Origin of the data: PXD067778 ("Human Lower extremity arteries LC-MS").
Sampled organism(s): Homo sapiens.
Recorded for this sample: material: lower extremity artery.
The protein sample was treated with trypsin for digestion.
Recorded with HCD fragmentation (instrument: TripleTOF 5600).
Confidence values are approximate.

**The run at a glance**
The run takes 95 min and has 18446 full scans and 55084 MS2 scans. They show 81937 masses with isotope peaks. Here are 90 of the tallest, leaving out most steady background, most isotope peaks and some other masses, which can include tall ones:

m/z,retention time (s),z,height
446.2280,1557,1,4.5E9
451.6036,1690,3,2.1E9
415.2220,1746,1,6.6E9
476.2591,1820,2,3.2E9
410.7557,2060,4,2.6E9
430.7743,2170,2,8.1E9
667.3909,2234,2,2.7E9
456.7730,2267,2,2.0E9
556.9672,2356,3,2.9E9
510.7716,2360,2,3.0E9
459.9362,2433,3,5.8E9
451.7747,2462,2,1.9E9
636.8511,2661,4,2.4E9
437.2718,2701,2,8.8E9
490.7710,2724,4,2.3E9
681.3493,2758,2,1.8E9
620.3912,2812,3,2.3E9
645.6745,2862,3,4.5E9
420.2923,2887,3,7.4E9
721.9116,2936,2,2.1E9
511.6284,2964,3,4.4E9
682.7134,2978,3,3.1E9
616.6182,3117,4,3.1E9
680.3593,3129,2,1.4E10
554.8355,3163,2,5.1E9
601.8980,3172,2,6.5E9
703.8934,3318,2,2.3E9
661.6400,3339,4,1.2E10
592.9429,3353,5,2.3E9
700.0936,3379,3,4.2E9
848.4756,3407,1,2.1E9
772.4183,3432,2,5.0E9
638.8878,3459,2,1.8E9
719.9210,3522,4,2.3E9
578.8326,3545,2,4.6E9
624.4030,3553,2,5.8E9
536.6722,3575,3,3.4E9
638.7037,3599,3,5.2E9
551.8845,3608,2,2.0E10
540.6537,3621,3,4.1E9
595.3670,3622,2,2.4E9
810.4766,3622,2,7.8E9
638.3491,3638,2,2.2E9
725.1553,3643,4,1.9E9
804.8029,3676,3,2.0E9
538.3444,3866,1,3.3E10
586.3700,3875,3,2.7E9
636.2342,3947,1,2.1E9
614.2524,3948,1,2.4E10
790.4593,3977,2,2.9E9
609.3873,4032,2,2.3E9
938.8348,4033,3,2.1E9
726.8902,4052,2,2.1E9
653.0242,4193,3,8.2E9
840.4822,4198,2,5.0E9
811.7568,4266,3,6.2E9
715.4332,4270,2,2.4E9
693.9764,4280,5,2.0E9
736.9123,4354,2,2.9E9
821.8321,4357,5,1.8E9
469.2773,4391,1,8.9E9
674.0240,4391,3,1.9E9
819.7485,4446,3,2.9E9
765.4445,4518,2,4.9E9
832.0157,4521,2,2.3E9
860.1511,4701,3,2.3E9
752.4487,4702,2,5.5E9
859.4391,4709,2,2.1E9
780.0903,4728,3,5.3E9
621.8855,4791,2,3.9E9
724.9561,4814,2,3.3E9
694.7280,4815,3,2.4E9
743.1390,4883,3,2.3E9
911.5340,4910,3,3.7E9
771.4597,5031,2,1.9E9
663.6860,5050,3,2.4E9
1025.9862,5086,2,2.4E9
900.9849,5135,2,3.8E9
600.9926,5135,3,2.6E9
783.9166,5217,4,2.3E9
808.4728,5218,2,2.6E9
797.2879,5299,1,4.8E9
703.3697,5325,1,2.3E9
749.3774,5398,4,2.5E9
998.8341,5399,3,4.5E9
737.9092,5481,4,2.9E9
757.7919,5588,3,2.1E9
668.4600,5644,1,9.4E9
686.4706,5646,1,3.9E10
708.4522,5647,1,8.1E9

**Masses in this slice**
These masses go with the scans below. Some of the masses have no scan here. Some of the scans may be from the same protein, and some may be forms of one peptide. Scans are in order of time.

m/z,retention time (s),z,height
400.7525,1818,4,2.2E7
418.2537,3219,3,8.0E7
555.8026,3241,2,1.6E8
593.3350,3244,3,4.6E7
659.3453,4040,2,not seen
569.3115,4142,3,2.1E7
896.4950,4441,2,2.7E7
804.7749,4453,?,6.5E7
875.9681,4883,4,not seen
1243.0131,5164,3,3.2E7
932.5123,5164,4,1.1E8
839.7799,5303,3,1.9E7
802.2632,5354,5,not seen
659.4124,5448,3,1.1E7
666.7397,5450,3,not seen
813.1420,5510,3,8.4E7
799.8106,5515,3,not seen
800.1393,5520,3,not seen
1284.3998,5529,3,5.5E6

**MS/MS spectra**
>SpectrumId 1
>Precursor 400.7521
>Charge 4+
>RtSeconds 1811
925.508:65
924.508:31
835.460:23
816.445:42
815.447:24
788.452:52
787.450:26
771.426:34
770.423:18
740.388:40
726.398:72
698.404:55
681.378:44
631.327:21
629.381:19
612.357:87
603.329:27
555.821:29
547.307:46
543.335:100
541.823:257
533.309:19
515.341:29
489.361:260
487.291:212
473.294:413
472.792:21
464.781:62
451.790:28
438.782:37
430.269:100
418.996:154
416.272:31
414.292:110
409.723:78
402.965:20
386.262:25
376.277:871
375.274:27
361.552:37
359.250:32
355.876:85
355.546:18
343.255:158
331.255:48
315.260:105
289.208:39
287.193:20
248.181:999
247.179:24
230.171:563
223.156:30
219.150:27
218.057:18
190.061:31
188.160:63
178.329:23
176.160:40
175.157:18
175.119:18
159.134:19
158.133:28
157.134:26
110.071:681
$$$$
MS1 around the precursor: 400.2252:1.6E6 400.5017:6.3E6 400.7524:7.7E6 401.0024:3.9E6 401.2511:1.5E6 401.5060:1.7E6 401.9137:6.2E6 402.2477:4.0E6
Peaks accounted for: 376.277 (y1) | 110.071 (immonium H) | 230.171 (whole tag) | 489.361 (y2) | 487.291 (b5++) | 547.307 (b6-NH3++) | 289.208 (a1) | 359.250 (y1-NH3) | 555.821 (b6++) | 386.262 (b3++)
Likeliest peptide: [+229.1629]-SK[+229.1629]PSDHIK[+229.1629] picked at isotope +1
Estimated probability: 0.50
Other possibilities: [+229.1629]-SK[+229.1629]PSDHLK[+229.1629] picked at isotope +1 (0.50)
Source protein: Transcription factor SOX-14 (SOX14, O95416) (or a close relative)

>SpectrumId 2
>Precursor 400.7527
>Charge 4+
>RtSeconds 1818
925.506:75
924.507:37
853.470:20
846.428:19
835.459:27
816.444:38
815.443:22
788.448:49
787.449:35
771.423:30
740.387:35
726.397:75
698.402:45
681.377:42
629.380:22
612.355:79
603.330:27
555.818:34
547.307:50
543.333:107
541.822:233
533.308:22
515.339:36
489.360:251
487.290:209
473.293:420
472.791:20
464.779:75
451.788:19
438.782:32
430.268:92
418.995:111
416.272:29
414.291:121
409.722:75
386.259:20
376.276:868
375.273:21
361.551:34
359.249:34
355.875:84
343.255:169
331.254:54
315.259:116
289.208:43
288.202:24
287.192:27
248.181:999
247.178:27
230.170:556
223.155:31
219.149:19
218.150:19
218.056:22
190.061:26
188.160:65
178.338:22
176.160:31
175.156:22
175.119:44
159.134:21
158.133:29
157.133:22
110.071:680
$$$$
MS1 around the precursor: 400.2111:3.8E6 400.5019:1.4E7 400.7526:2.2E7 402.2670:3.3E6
Peaks accounted for: 376.276 (y1) | 110.071 (immonium H) | 230.170 (whole tag) | 489.360 (y2) | 487.290 (b5++) | 612.355 (b7++) | 547.307 (b6-NH3++) | 289.208 (a1) | 359.249 (y1-NH3) | 555.818 (b6++) | 386.259 (b3++)
Likeliest peptide: [+229.1629]-SK[+229.1629]PSDHIK[+229.1629] picked at isotope +1
Estimated probability: 0.45
Other possibilities: [+229.1629]-SK[+229.1629]PSDHLK[+229.1629] picked at isotope +1 (0.45)
Source protein: Transcription factor SOX-14 (SOX14, O95416) (or a close relative)

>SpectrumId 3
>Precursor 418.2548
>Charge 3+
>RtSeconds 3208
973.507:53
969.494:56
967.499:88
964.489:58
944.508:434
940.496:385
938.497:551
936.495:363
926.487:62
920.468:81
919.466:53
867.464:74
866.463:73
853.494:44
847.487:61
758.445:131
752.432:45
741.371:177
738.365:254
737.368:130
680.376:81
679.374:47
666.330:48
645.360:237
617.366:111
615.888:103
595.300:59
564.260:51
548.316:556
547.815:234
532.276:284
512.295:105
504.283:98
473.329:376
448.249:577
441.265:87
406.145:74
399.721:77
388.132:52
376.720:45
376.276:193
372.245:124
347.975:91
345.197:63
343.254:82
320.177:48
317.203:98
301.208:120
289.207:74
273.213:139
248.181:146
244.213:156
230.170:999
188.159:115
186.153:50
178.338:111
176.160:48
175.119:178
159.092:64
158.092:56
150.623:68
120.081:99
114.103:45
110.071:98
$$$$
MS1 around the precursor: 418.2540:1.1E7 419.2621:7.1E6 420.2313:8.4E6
Peaks accounted for: 230.170 (whole tag) | 175.119 (y1) | 273.213 (a1) | 758.445 (y5) | 301.208 (b1) | 159.092 (immonium W) | 158.092 (y1-NH3)
Likeliest peptide: [+229.1629]-APPWRQIR
Estimated probability: 0.40
Other possibilities: other (0.60)
Source protein: Outer dynein arm-docking complex subunit 2 (ODAD2, Q5T2S8), if the peptide is right

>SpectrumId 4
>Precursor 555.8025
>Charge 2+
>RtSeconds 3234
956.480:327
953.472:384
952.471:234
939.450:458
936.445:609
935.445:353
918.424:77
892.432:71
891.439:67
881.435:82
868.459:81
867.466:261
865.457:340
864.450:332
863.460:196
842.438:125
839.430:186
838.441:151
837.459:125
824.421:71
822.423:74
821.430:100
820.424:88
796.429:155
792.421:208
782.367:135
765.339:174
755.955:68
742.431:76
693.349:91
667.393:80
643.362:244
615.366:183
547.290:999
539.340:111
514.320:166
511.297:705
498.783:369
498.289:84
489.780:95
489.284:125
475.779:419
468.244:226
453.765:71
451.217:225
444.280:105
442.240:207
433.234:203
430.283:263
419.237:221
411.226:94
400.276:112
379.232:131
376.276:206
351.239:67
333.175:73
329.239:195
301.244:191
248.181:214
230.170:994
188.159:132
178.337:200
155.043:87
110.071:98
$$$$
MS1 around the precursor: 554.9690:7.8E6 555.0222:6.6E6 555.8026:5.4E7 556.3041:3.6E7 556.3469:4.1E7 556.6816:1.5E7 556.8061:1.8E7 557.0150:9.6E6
Peaks accounted for: none made
Likeliest peptide: unknown

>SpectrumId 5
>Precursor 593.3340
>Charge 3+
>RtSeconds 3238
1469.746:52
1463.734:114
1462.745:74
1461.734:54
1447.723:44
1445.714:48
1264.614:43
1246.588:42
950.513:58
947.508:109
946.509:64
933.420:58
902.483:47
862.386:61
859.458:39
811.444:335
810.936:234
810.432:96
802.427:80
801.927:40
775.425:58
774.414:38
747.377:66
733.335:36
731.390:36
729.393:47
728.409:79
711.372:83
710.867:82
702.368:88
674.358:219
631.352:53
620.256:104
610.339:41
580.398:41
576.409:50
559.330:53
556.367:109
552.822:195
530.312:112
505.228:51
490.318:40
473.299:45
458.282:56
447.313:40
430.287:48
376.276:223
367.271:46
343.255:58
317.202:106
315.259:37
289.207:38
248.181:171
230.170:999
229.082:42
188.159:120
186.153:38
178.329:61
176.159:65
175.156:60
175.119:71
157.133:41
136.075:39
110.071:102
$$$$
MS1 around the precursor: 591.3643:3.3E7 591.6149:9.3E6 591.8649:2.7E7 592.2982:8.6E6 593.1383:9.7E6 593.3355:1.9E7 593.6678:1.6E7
Peaks accounted for: none made
Likeliest peptide: no reliable match

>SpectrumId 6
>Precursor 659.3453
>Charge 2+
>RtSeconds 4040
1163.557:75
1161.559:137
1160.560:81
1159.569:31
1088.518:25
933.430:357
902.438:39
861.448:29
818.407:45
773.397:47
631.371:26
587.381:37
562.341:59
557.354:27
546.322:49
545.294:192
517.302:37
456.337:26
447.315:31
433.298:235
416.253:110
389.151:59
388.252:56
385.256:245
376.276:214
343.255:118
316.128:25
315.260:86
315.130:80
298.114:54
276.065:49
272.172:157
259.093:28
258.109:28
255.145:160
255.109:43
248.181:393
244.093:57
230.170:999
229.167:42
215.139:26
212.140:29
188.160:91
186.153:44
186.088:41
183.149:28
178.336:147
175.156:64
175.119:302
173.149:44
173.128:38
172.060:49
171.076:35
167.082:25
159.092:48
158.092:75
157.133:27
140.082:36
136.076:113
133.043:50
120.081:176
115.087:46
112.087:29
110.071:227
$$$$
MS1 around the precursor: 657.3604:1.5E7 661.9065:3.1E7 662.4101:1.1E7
Peaks accounted for: 230.170 (whole tag) | 933.430 (b5) | 175.119 (y1) | 385.256 (y3) | 545.294 (b2) | 255.145 (y2-NH3) | 272.172 (y2) | 416.253 (b1) | 158.092 (y1-NH3) | 389.151 (LC[+57.0215]D internal) | 388.252 (a1) | 133.043 (immonium C(cam)) | 159.092 (immonium W) | 773.397 (y6) | 818.407 (b4) | 902.438 (y7) | 517.302 (a2) | 112.087 (immonium R-NH3)
Likeliest peptide: [+229.1629]-WELC[+57.0215]DIPR
Estimated probability: 0.99
Source protein: Plasminogen (PLG, P00747)

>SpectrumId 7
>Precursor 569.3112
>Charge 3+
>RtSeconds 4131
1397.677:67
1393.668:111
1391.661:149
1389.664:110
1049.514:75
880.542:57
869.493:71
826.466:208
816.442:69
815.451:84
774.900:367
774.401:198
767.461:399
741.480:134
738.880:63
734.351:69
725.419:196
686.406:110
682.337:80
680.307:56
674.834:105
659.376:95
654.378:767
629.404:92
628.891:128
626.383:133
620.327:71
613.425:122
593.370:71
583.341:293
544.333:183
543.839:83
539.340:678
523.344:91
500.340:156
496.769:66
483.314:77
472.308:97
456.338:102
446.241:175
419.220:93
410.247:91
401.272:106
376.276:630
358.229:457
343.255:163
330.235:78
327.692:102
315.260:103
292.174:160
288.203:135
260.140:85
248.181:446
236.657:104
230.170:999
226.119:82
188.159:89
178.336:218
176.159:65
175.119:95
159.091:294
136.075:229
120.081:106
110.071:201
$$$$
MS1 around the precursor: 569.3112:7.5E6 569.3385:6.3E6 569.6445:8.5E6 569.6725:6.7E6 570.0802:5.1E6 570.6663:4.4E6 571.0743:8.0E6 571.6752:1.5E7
Peaks accounted for: 230.170 (whole tag) | 376.276 (y1) | 136.075 (immonium Y) | 544.333 (b3) | 343.255 (b1) | 686.406 (y3) | 120.081 (immonium F) | 315.260 (a1) | 419.220 (y4++) | 523.344 (y2) | 682.337 (y9++) | 1049.514 (y6) | 869.493 (b6)
Likeliest peptide: [+229.1629]-ISNIPDEYFK[+229.1629] with a sodium ion in place of a proton (+21.982 Da) (unlocalised)
Estimated probability: 0.90
Source protein: Lumican (LUM, P51884)

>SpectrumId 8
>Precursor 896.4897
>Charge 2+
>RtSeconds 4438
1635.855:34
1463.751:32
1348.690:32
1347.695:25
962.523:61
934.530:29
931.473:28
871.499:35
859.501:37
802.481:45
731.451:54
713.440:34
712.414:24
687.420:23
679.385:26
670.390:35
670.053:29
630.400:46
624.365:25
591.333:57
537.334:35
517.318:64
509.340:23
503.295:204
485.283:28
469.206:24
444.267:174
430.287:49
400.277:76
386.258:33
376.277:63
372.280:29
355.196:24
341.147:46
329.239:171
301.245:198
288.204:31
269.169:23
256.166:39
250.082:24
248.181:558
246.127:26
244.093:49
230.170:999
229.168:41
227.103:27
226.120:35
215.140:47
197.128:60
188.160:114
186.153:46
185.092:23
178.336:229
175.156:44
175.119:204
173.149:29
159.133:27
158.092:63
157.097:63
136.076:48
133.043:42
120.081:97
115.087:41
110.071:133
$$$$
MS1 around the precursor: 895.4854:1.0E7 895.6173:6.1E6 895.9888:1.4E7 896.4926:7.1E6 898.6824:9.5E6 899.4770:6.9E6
Peaks accounted for: 230.170 (whole tag) | 175.119 (y1) | 503.295 (y4) | 301.245 (a1) | 329.239 (b1) | 517.318 (b3) | 158.092 (y1-NH3) | 962.523 (b7) | 731.451 (b5) | 430.287 (b2) | 630.400 (b4) | 802.481 (b6) | 133.043 (immonium C(cam)) | 713.440 (b5-H2O) | 1463.751 (y13) | 288.204 (y2) | 934.530 (a7) | 485.283 (y4-H2O)
Likeliest peptide: [+229.1629]-VTSLTAC[+57.0215]LVDQSLR
Estimated probability: 0.90
Source protein: Thy-1 membrane glycoprotein (THY1, P04216)

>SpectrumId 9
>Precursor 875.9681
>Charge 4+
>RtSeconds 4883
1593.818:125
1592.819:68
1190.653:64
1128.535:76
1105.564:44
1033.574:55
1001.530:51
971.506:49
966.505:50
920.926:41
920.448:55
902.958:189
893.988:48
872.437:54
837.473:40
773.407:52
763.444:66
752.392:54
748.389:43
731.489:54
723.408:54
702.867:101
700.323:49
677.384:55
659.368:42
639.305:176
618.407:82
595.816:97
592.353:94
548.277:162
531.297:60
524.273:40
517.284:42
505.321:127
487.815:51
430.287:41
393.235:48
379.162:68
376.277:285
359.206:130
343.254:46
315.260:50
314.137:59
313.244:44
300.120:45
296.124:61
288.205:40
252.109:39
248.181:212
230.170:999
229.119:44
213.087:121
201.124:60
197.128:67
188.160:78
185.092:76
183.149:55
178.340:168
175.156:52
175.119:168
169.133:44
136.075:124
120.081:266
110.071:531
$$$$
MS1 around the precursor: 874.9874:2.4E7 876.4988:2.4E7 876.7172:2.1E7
Peaks accounted for: 230.170 (whole tag) | 110.071 (immonium H) | 376.277 (y1) | 120.081 (immonium F) | 902.958 (b11++) | 639.305 (b3) | 505.321 (y2) | 136.075 (immonium Y) | 618.407 (y3) | 1128.535 (b7) | 677.384 (DFK[+229.1629]G internal) | 731.489 (y4) | 752.392 (b4) | 393.235 (b1) | 524.273 (b2) | 252.109 (GGH internal)
Likeliest peptide: [+229.1629]-YMDINFDFK[+229.1629]GDPIGGHINNYLLEK[+229.1629]
Estimated probability: 0.90
Source protein: Unconventional myosin-Id (MYO1D, O94832)

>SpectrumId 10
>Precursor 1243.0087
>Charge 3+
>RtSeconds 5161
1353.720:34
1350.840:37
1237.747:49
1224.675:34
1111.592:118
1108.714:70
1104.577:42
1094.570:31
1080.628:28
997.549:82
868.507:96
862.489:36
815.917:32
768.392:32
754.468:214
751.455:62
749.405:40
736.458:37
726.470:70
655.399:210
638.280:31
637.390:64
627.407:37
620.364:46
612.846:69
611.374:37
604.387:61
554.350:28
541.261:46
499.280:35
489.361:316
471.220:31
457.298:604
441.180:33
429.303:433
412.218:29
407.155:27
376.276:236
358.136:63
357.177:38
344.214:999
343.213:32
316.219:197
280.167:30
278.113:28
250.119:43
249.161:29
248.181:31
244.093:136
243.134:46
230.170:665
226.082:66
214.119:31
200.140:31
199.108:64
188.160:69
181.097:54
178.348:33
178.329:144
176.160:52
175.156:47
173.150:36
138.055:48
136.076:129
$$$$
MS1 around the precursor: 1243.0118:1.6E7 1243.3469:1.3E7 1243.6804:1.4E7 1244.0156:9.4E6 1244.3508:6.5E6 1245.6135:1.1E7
Peaks accounted for: 344.214 (b1) | 230.170 (whole tag) | 457.298 (b2) | 429.303 (a2) | 489.361 (y2) | 376.276 (y1) | 754.468 (b5) | 655.399 (b4) | 316.219 (a1) | 244.093 (NE internal) | 136.076 (immonium Y) | 1111.592 (b8) | 868.507 (b6) | 997.549 (b7) | 726.470 (a5) | 1108.714 (y5) | 226.082 (NE-H2O internal) | 199.108 (PT internal) | 637.390 (b4-H2O) | 358.136 (NEN internal) | 751.455 (y4) | 604.387 (y3) | 181.097 (PT-H2O internal) | 1237.747 (y6) | 243.134 (LE internal) | 620.364 (K[+229.1629]FD internal) | 541.261 (PTVNE internal) | 250.119 (NY-CO internal) | 749.405 (EK[+229.1629]FD internal) | 357.177 (ENL internal) | 1350.840 (y7) | 627.407 (a4) | 736.458 (b5-H2O) | 1224.675 (b9) | 1353.720 (b10) | 441.180 (NYY internal) | 1094.570 (b8-NH3) | 214.119 (VN internal) | 471.220 (NENL internal) | 412.218 (PTVN internal) | 278.113 (NY internal) | 554.350 (b3) | 407.155 (ENY internal)
Likeliest peptide: [+229.1629]-NIPTVNENLENYYLEVNQLEK[+229.1629]FDIK[+229.1629]
Estimated probability: 0.99
Source protein: Lumican (LUM, P51884)

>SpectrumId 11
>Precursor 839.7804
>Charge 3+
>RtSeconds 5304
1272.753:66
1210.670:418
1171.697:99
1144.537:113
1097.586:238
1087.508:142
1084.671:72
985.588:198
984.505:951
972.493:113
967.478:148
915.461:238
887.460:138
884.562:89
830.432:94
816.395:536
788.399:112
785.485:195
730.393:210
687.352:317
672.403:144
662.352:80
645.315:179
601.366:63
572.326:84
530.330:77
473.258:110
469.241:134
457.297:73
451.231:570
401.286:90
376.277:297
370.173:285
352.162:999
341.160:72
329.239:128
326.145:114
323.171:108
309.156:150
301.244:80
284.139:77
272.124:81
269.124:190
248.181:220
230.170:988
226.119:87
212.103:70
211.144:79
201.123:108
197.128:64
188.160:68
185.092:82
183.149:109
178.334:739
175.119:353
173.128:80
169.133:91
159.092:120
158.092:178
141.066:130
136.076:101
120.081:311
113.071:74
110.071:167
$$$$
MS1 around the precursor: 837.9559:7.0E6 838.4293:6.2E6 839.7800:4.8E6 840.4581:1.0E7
Peaks accounted for: 230.170 (whole tag) | 816.395 (b5) | 175.119 (y1) | 687.352 (b4) | 915.461 (b6) | 785.485 (y7) | 158.092 (y1-NH3) | 672.403 (y6) | 1087.508 (b8) | 329.239 (b1) | 1144.537 (b9) | 972.493 (b7) | 788.399 (a5) | 1171.697 (y11) | 401.286 (y3) | 884.562 (y8) | 572.326 (b3) | 272.124 (VGD internal) | 301.244 (a1) | 530.330 (y4) | 457.297 (b2) | 1084.671 (y10) | 1272.753 (y12) | 601.366 (y5)
Likeliest peptide: [+229.1629]-VQDDEVGDGTTSVTVLAAELLR
Estimated probability: 0.99
Source protein: T-complex protein 1 subunit beta (CCT2, P78371)

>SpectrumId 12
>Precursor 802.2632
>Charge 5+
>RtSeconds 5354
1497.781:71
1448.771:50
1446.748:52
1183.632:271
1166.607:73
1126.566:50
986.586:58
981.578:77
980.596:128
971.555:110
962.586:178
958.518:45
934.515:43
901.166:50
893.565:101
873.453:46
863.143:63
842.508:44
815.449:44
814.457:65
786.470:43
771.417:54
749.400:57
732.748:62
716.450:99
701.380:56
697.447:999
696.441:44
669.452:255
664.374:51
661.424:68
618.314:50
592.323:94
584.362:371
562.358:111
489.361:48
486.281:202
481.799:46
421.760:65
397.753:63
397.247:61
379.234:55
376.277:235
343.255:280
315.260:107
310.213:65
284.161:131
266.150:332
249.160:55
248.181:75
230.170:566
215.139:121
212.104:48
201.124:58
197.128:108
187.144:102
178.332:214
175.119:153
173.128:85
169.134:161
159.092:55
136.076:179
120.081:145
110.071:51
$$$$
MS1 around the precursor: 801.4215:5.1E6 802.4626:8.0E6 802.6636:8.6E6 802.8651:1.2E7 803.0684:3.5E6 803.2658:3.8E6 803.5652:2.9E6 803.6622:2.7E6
Peaks accounted for: 697.447 (b5) | 230.170 (whole tag) | 584.362 (b4) | 266.150 (PVS-H2O internal) | 343.255 (b1) | 1183.632 (y7) | 669.452 (a5) | 486.281 (y5++) | 136.076 (immonium Y) | 962.586 (b8-H2O) | 169.134 (PV-CO internal) | 175.119 (y1) | 120.081 (immonium F) | 284.161 (PVS internal) | 980.596 (b8) | 215.139 (LT internal) | 971.555 (y5) | 197.128 (PV internal) | 315.260 (a1) | 187.144 (LT-CO internal) | 893.565 (b7) | 592.323 (y7++) | 173.128 (SL-CO internal) | 1166.607 (y7-NH3) | 1497.781 (y10) | 310.213 (LPV internal) | 421.760 (y4++) | 863.143 (y17+++) | 732.748 (y14+++) | 397.247 (LPVS internal) | 201.124 (SL internal) | 749.400 (y10++) | 701.380 (DNNK[+229.1629] internal) | 842.508 (y4) | 934.515 (y19+++)
Likeliest peptide: [+229.1629]-LPSGLPVSLLTLYLDNNK[+229.1629]ISNIPDEYFK[+229.1629]R
Estimated probability: 0.90
Source protein: Lumican (LUM, P51884)

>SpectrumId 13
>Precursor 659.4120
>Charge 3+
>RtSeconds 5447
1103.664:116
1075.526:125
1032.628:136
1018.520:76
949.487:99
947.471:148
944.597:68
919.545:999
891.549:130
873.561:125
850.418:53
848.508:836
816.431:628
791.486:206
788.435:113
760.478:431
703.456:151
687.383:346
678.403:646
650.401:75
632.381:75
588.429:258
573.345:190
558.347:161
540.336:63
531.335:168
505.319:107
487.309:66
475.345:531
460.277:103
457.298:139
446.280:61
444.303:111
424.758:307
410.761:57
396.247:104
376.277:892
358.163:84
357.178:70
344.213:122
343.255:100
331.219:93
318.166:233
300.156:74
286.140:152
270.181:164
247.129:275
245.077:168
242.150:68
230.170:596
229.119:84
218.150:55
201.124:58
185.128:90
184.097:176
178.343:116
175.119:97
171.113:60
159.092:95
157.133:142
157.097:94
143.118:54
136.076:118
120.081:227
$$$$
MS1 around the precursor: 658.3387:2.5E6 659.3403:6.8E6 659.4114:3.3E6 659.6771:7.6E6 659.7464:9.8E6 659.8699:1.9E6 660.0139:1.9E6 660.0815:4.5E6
Peaks accounted for: 919.545 (b7) | 376.277 (y1) | 848.508 (b6) | 678.403 (b4) | 230.170 (whole tag) | 475.345 (y2) | 760.478 (y5) | 588.429 (y3) | 120.081 (immonium F) | 791.486 (b5) | 531.335 (b3) | 286.140 (IGD internal) | 703.456 (y4) | 157.133 (AI-CO internal) | 1032.628 (b8) | 891.549 (a7) | 873.561 (y6) | 1103.664 (b9) | 444.303 (b2) | 343.255 (b1) | 185.128 (AI internal) | 229.119 (DL internal) | 357.178 (AIGD internal) | 242.150 (IGA internal) | 944.597 (y7) | 171.113 (IG internal) | 201.124 (DL-CO internal) | 143.118 (IG-CO internal)
Likeliest peptide: [+229.1629]-LTSFIGAIAIGDLVK[+229.1629]
Estimated probability: 0.99
Source protein: T-complex protein 1 subunit beta (CCT2, P78371)

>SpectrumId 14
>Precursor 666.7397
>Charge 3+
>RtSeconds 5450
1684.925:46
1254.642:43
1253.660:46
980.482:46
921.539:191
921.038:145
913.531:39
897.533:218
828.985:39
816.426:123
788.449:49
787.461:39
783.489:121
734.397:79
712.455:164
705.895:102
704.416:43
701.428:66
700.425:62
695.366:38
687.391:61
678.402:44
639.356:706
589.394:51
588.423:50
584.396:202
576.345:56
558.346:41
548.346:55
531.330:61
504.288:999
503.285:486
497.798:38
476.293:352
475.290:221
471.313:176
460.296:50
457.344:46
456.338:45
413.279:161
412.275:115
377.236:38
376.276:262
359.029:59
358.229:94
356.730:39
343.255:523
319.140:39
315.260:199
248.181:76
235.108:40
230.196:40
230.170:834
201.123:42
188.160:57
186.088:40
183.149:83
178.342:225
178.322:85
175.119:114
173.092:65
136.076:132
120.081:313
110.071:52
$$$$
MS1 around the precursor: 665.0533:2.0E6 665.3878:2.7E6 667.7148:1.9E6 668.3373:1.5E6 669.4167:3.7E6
Peaks accounted for: none made
Likeliest peptide: none found

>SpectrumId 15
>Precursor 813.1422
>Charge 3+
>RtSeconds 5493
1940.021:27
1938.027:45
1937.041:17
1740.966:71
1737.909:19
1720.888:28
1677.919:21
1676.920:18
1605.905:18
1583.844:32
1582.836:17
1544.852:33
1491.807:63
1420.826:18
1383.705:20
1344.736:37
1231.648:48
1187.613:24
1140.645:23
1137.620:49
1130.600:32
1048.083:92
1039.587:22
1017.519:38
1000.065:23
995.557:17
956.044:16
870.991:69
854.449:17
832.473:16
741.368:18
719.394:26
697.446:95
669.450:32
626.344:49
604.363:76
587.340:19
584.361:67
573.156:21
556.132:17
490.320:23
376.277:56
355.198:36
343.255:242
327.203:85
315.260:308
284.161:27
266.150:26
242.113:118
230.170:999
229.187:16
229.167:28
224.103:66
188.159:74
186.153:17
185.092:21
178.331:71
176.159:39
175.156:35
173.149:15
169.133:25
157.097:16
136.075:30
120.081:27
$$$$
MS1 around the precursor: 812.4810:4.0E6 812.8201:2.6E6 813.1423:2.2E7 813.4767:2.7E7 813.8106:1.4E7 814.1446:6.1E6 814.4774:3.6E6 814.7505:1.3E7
Against scan 12, this peptide measures about 1569.87 Da lighter. The peaks in common include that scan's b1, b4 and b5.
Peaks accounted for: 230.170 (whole tag) | 315.260 (a1) | 343.255 (b1) | 242.113 (PSG internal) | 697.446 (b5) | 1048.083 (y17++) | 604.363 (y3) | 1740.966 (y13) | 870.991 (y13++) | 584.361 (b4) | 224.103 (PSG-H2O internal) | 376.277 (y1) | 1231.648 (y8) | 1017.519 (y6) | 1344.736 (y9) | 355.198 (PSGL internal) | 1544.852 (y11) | 1130.600 (y7) | 669.450 (a5) | 136.075 (immonium Y) | 284.161 (PVS internal) | 266.150 (PVS-H2O internal) | 490.320 (y2) | 587.340 (y3-NH3) | 741.368 (y4) | 854.449 (y5) | 956.044 (y15++)
Likeliest peptide: [+229.1629]-LPSGLPVSLLTLYLDNNK[+229.1629] + a sodium ion in place of a proton (+21.982 Da) (site open)
Estimated probability: 0.90
Source protein: Lumican (LUM, P51884)

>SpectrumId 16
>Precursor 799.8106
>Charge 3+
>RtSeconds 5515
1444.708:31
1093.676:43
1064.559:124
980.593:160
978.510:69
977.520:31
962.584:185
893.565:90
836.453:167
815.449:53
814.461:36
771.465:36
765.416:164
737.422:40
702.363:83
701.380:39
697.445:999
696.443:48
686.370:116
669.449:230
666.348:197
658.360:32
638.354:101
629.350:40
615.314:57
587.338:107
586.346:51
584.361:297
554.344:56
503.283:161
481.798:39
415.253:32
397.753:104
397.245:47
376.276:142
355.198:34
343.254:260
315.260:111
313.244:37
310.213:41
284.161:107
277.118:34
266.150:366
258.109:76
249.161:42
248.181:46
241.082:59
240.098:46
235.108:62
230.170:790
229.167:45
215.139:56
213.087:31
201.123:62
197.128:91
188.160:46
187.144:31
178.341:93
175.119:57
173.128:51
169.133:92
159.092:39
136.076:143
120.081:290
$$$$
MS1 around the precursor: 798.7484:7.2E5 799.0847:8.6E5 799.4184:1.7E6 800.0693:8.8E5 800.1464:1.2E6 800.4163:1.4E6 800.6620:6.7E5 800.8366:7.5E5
Peaks accounted for: none made
Likeliest peptide: none found

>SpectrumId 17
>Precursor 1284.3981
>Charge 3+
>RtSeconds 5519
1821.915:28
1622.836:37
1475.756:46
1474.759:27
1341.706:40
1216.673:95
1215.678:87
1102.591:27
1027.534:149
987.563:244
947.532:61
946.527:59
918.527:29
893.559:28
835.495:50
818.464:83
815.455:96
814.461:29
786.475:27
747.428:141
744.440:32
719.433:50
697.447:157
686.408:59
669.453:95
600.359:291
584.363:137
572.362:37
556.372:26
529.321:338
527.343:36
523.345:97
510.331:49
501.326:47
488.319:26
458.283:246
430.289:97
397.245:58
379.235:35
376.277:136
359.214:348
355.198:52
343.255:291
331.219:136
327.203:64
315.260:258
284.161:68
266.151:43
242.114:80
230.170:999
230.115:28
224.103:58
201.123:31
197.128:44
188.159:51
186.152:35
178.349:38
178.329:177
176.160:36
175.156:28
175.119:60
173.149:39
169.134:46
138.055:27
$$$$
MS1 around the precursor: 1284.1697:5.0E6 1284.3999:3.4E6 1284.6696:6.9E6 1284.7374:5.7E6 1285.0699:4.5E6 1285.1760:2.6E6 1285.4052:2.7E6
Compared with scan 12, the neutral mass is about 156.11 Da lighter. Recurring here: scan 12's b1, b4, b5 and b7. Moved by the same mass: that scan's y4 to 686.408 (y3 here), y5 to 815.455 (y4 here), y7 to 1027.534 (y6 here).
Peaks accounted for: 230.170 (whole tag) | 343.255 (b1) | 315.260 (a1) | 697.447 (b5) | 1027.534 (y6) | 584.363 (b4) | 376.277 (y1) | 523.345 (y2) | 815.455 (y4) | 669.453 (a5) | 242.114 (PSG internal) | 284.161 (PVS internal) | 686.408 (y3) | 397.245 (LPVS internal) | 224.103 (PSG-H2O internal) | 355.198 (PSGL internal) | 510.331 (PVSLL internal) | 266.151 (PVS-H2O internal) | 1341.706 (y9) | 527.343 (b3) | 893.559 (b7) | 556.372 (a4)
Likeliest peptide: [+229.1629]-LPSGLPVSLLTLYLDNNK[+229.1629]ISNIPDEYFK[+229.1629]
Estimated probability: 0.90
Source protein: Lumican (LUM, P51884)

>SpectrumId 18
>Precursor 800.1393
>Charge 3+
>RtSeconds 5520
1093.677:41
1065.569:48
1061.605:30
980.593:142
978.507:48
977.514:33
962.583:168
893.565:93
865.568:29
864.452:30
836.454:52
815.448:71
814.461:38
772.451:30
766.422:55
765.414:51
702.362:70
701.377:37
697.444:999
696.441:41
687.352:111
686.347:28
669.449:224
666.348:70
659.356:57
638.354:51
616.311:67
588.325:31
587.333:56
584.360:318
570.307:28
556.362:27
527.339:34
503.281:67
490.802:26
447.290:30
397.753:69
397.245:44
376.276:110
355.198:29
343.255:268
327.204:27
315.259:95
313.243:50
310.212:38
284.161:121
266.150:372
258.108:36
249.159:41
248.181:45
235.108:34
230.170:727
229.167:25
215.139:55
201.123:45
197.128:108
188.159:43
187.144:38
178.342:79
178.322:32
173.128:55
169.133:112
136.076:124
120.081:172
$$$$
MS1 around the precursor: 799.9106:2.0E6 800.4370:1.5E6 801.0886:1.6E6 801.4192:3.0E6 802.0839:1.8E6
Peaks accounted for: 697.444 (b5) | 230.170 (whole tag) | 266.150 (PVS-H2O internal) | 584.360 (b4) | 343.255 (b1) | 669.449 (a5) | 962.583 (b8-H2O) | 980.593 (b8) | 136.076 (immonium Y) | 284.161 (PVS internal) | 169.133 (PV-CO internal) | 376.276 (y1) | 197.128 (PV internal) | 315.259 (a1) | 893.565 (b7) | 815.448 (y5) | 702.362 (y4) | 587.333 (y3) | 173.128 (SL-CO internal) | 215.139 (LT internal) | 978.507 (y6) | 201.123 (SL internal) | 397.245 (LPVS internal) | 1093.677 (b9) | 310.212 (LPV internal) | 187.144 (LT-CO internal) | 527.339 (b3) | 865.568 (a7) | 355.198 (PSGL internal) | 570.307 (y3-NH3) | 556.362 (a4)
Likeliest peptide: [+229.1629]-LPSGLPVSLLTLYLDNN[-17.0265]K[+229.1629]
Estimated probability: 0.35
Other possibilities: [+229.1629]-LPSGLPVSLLTLYLDN[-17.0265]NK[+229.1629] (0.35); other (0.30)
Source protein: Lumican (LUM, P51884), if the peptide is right

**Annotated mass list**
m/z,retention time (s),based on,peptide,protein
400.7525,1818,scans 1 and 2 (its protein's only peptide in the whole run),[+229.1629]-SK[+229.1629]PSDHIK[+229.1629] picked at isotope +1 (I or L uncertain),SOX14 (or a close relative) (rests on one peptide)
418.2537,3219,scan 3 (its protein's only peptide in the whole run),[+229.1629]-APPWRQIR (only a guess),"ODAD2, if the peptide is right (rests on one peptide)"
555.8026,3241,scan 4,not assigned,-
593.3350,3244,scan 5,not assigned,-
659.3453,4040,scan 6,[+229.1629]-WELC[+57.0215]DIPR,PLG
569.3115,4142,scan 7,[+229.1629]-ISNIPDEYFK[+229.1629] with a sodium ion in place of a proton (+21.982 Da) (unlocalised),LUM
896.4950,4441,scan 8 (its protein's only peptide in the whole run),[+229.1629]-VTSLTAC[+57.0215]LVDQSLR,THY1 (rests on one peptide)
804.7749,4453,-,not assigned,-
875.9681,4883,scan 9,[+229.1629]-YMDINFDFK[+229.1629]GDPIGGHINNYLLEK[+229.1629],MYO1D
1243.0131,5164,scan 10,[+229.1629]-NIPTVNENLENYYLEVNQLEK[+229.1629]FDIK[+229.1629],LUM
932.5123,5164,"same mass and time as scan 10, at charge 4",[+229.1629]-NIPTVNENLENYYLEVNQLEK[+229.1629]FDIK[+229.1629],LUM
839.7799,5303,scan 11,[+229.1629]-VQDDEVGDGTTSVTVLAAELLR,CCT2
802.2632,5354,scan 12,[+229.1629]-LPSGLPVSLLTLYLDNNK[+229.1629]ISNIPDEYFK[+229.1629]R,LUM
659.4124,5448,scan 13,[+229.1629]-LTSFIGAIAIGDLVK[+229.1629],CCT2
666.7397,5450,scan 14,not assigned,-
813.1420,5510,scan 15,"[+229.1629]-LPSGLPVSLLTLYLDNNK[+229.1629] plus a sodium ion in place of a proton (+21.982 Da), site not determined",LUM
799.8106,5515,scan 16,not assigned,-
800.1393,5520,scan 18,[+229.1629]-LPSGLPVSLLTLYLDNN[-17.0265]K[+229.1629] (only a guess),"LUM, if the peptide is right"
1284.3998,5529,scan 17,[+229.1629]-LPSGLPVSLLTLYLDNNK[+229.1629]ISNIPDEYFK[+229.1629],LUM

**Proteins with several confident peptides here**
- Scans 7, 10, 12, 15 and 17: 5 peptides of Lumican (LUM, P51884). These scans cover residues 199-227 and 268-292 of its 338 residues. Scan 18 may belong here too.
- Scans 11 and 13: 2 peptides of T-complex protein 1 subunit beta (CCT2, P78371). These scans cover residues 26-40 and 90-111 of its 535 residues.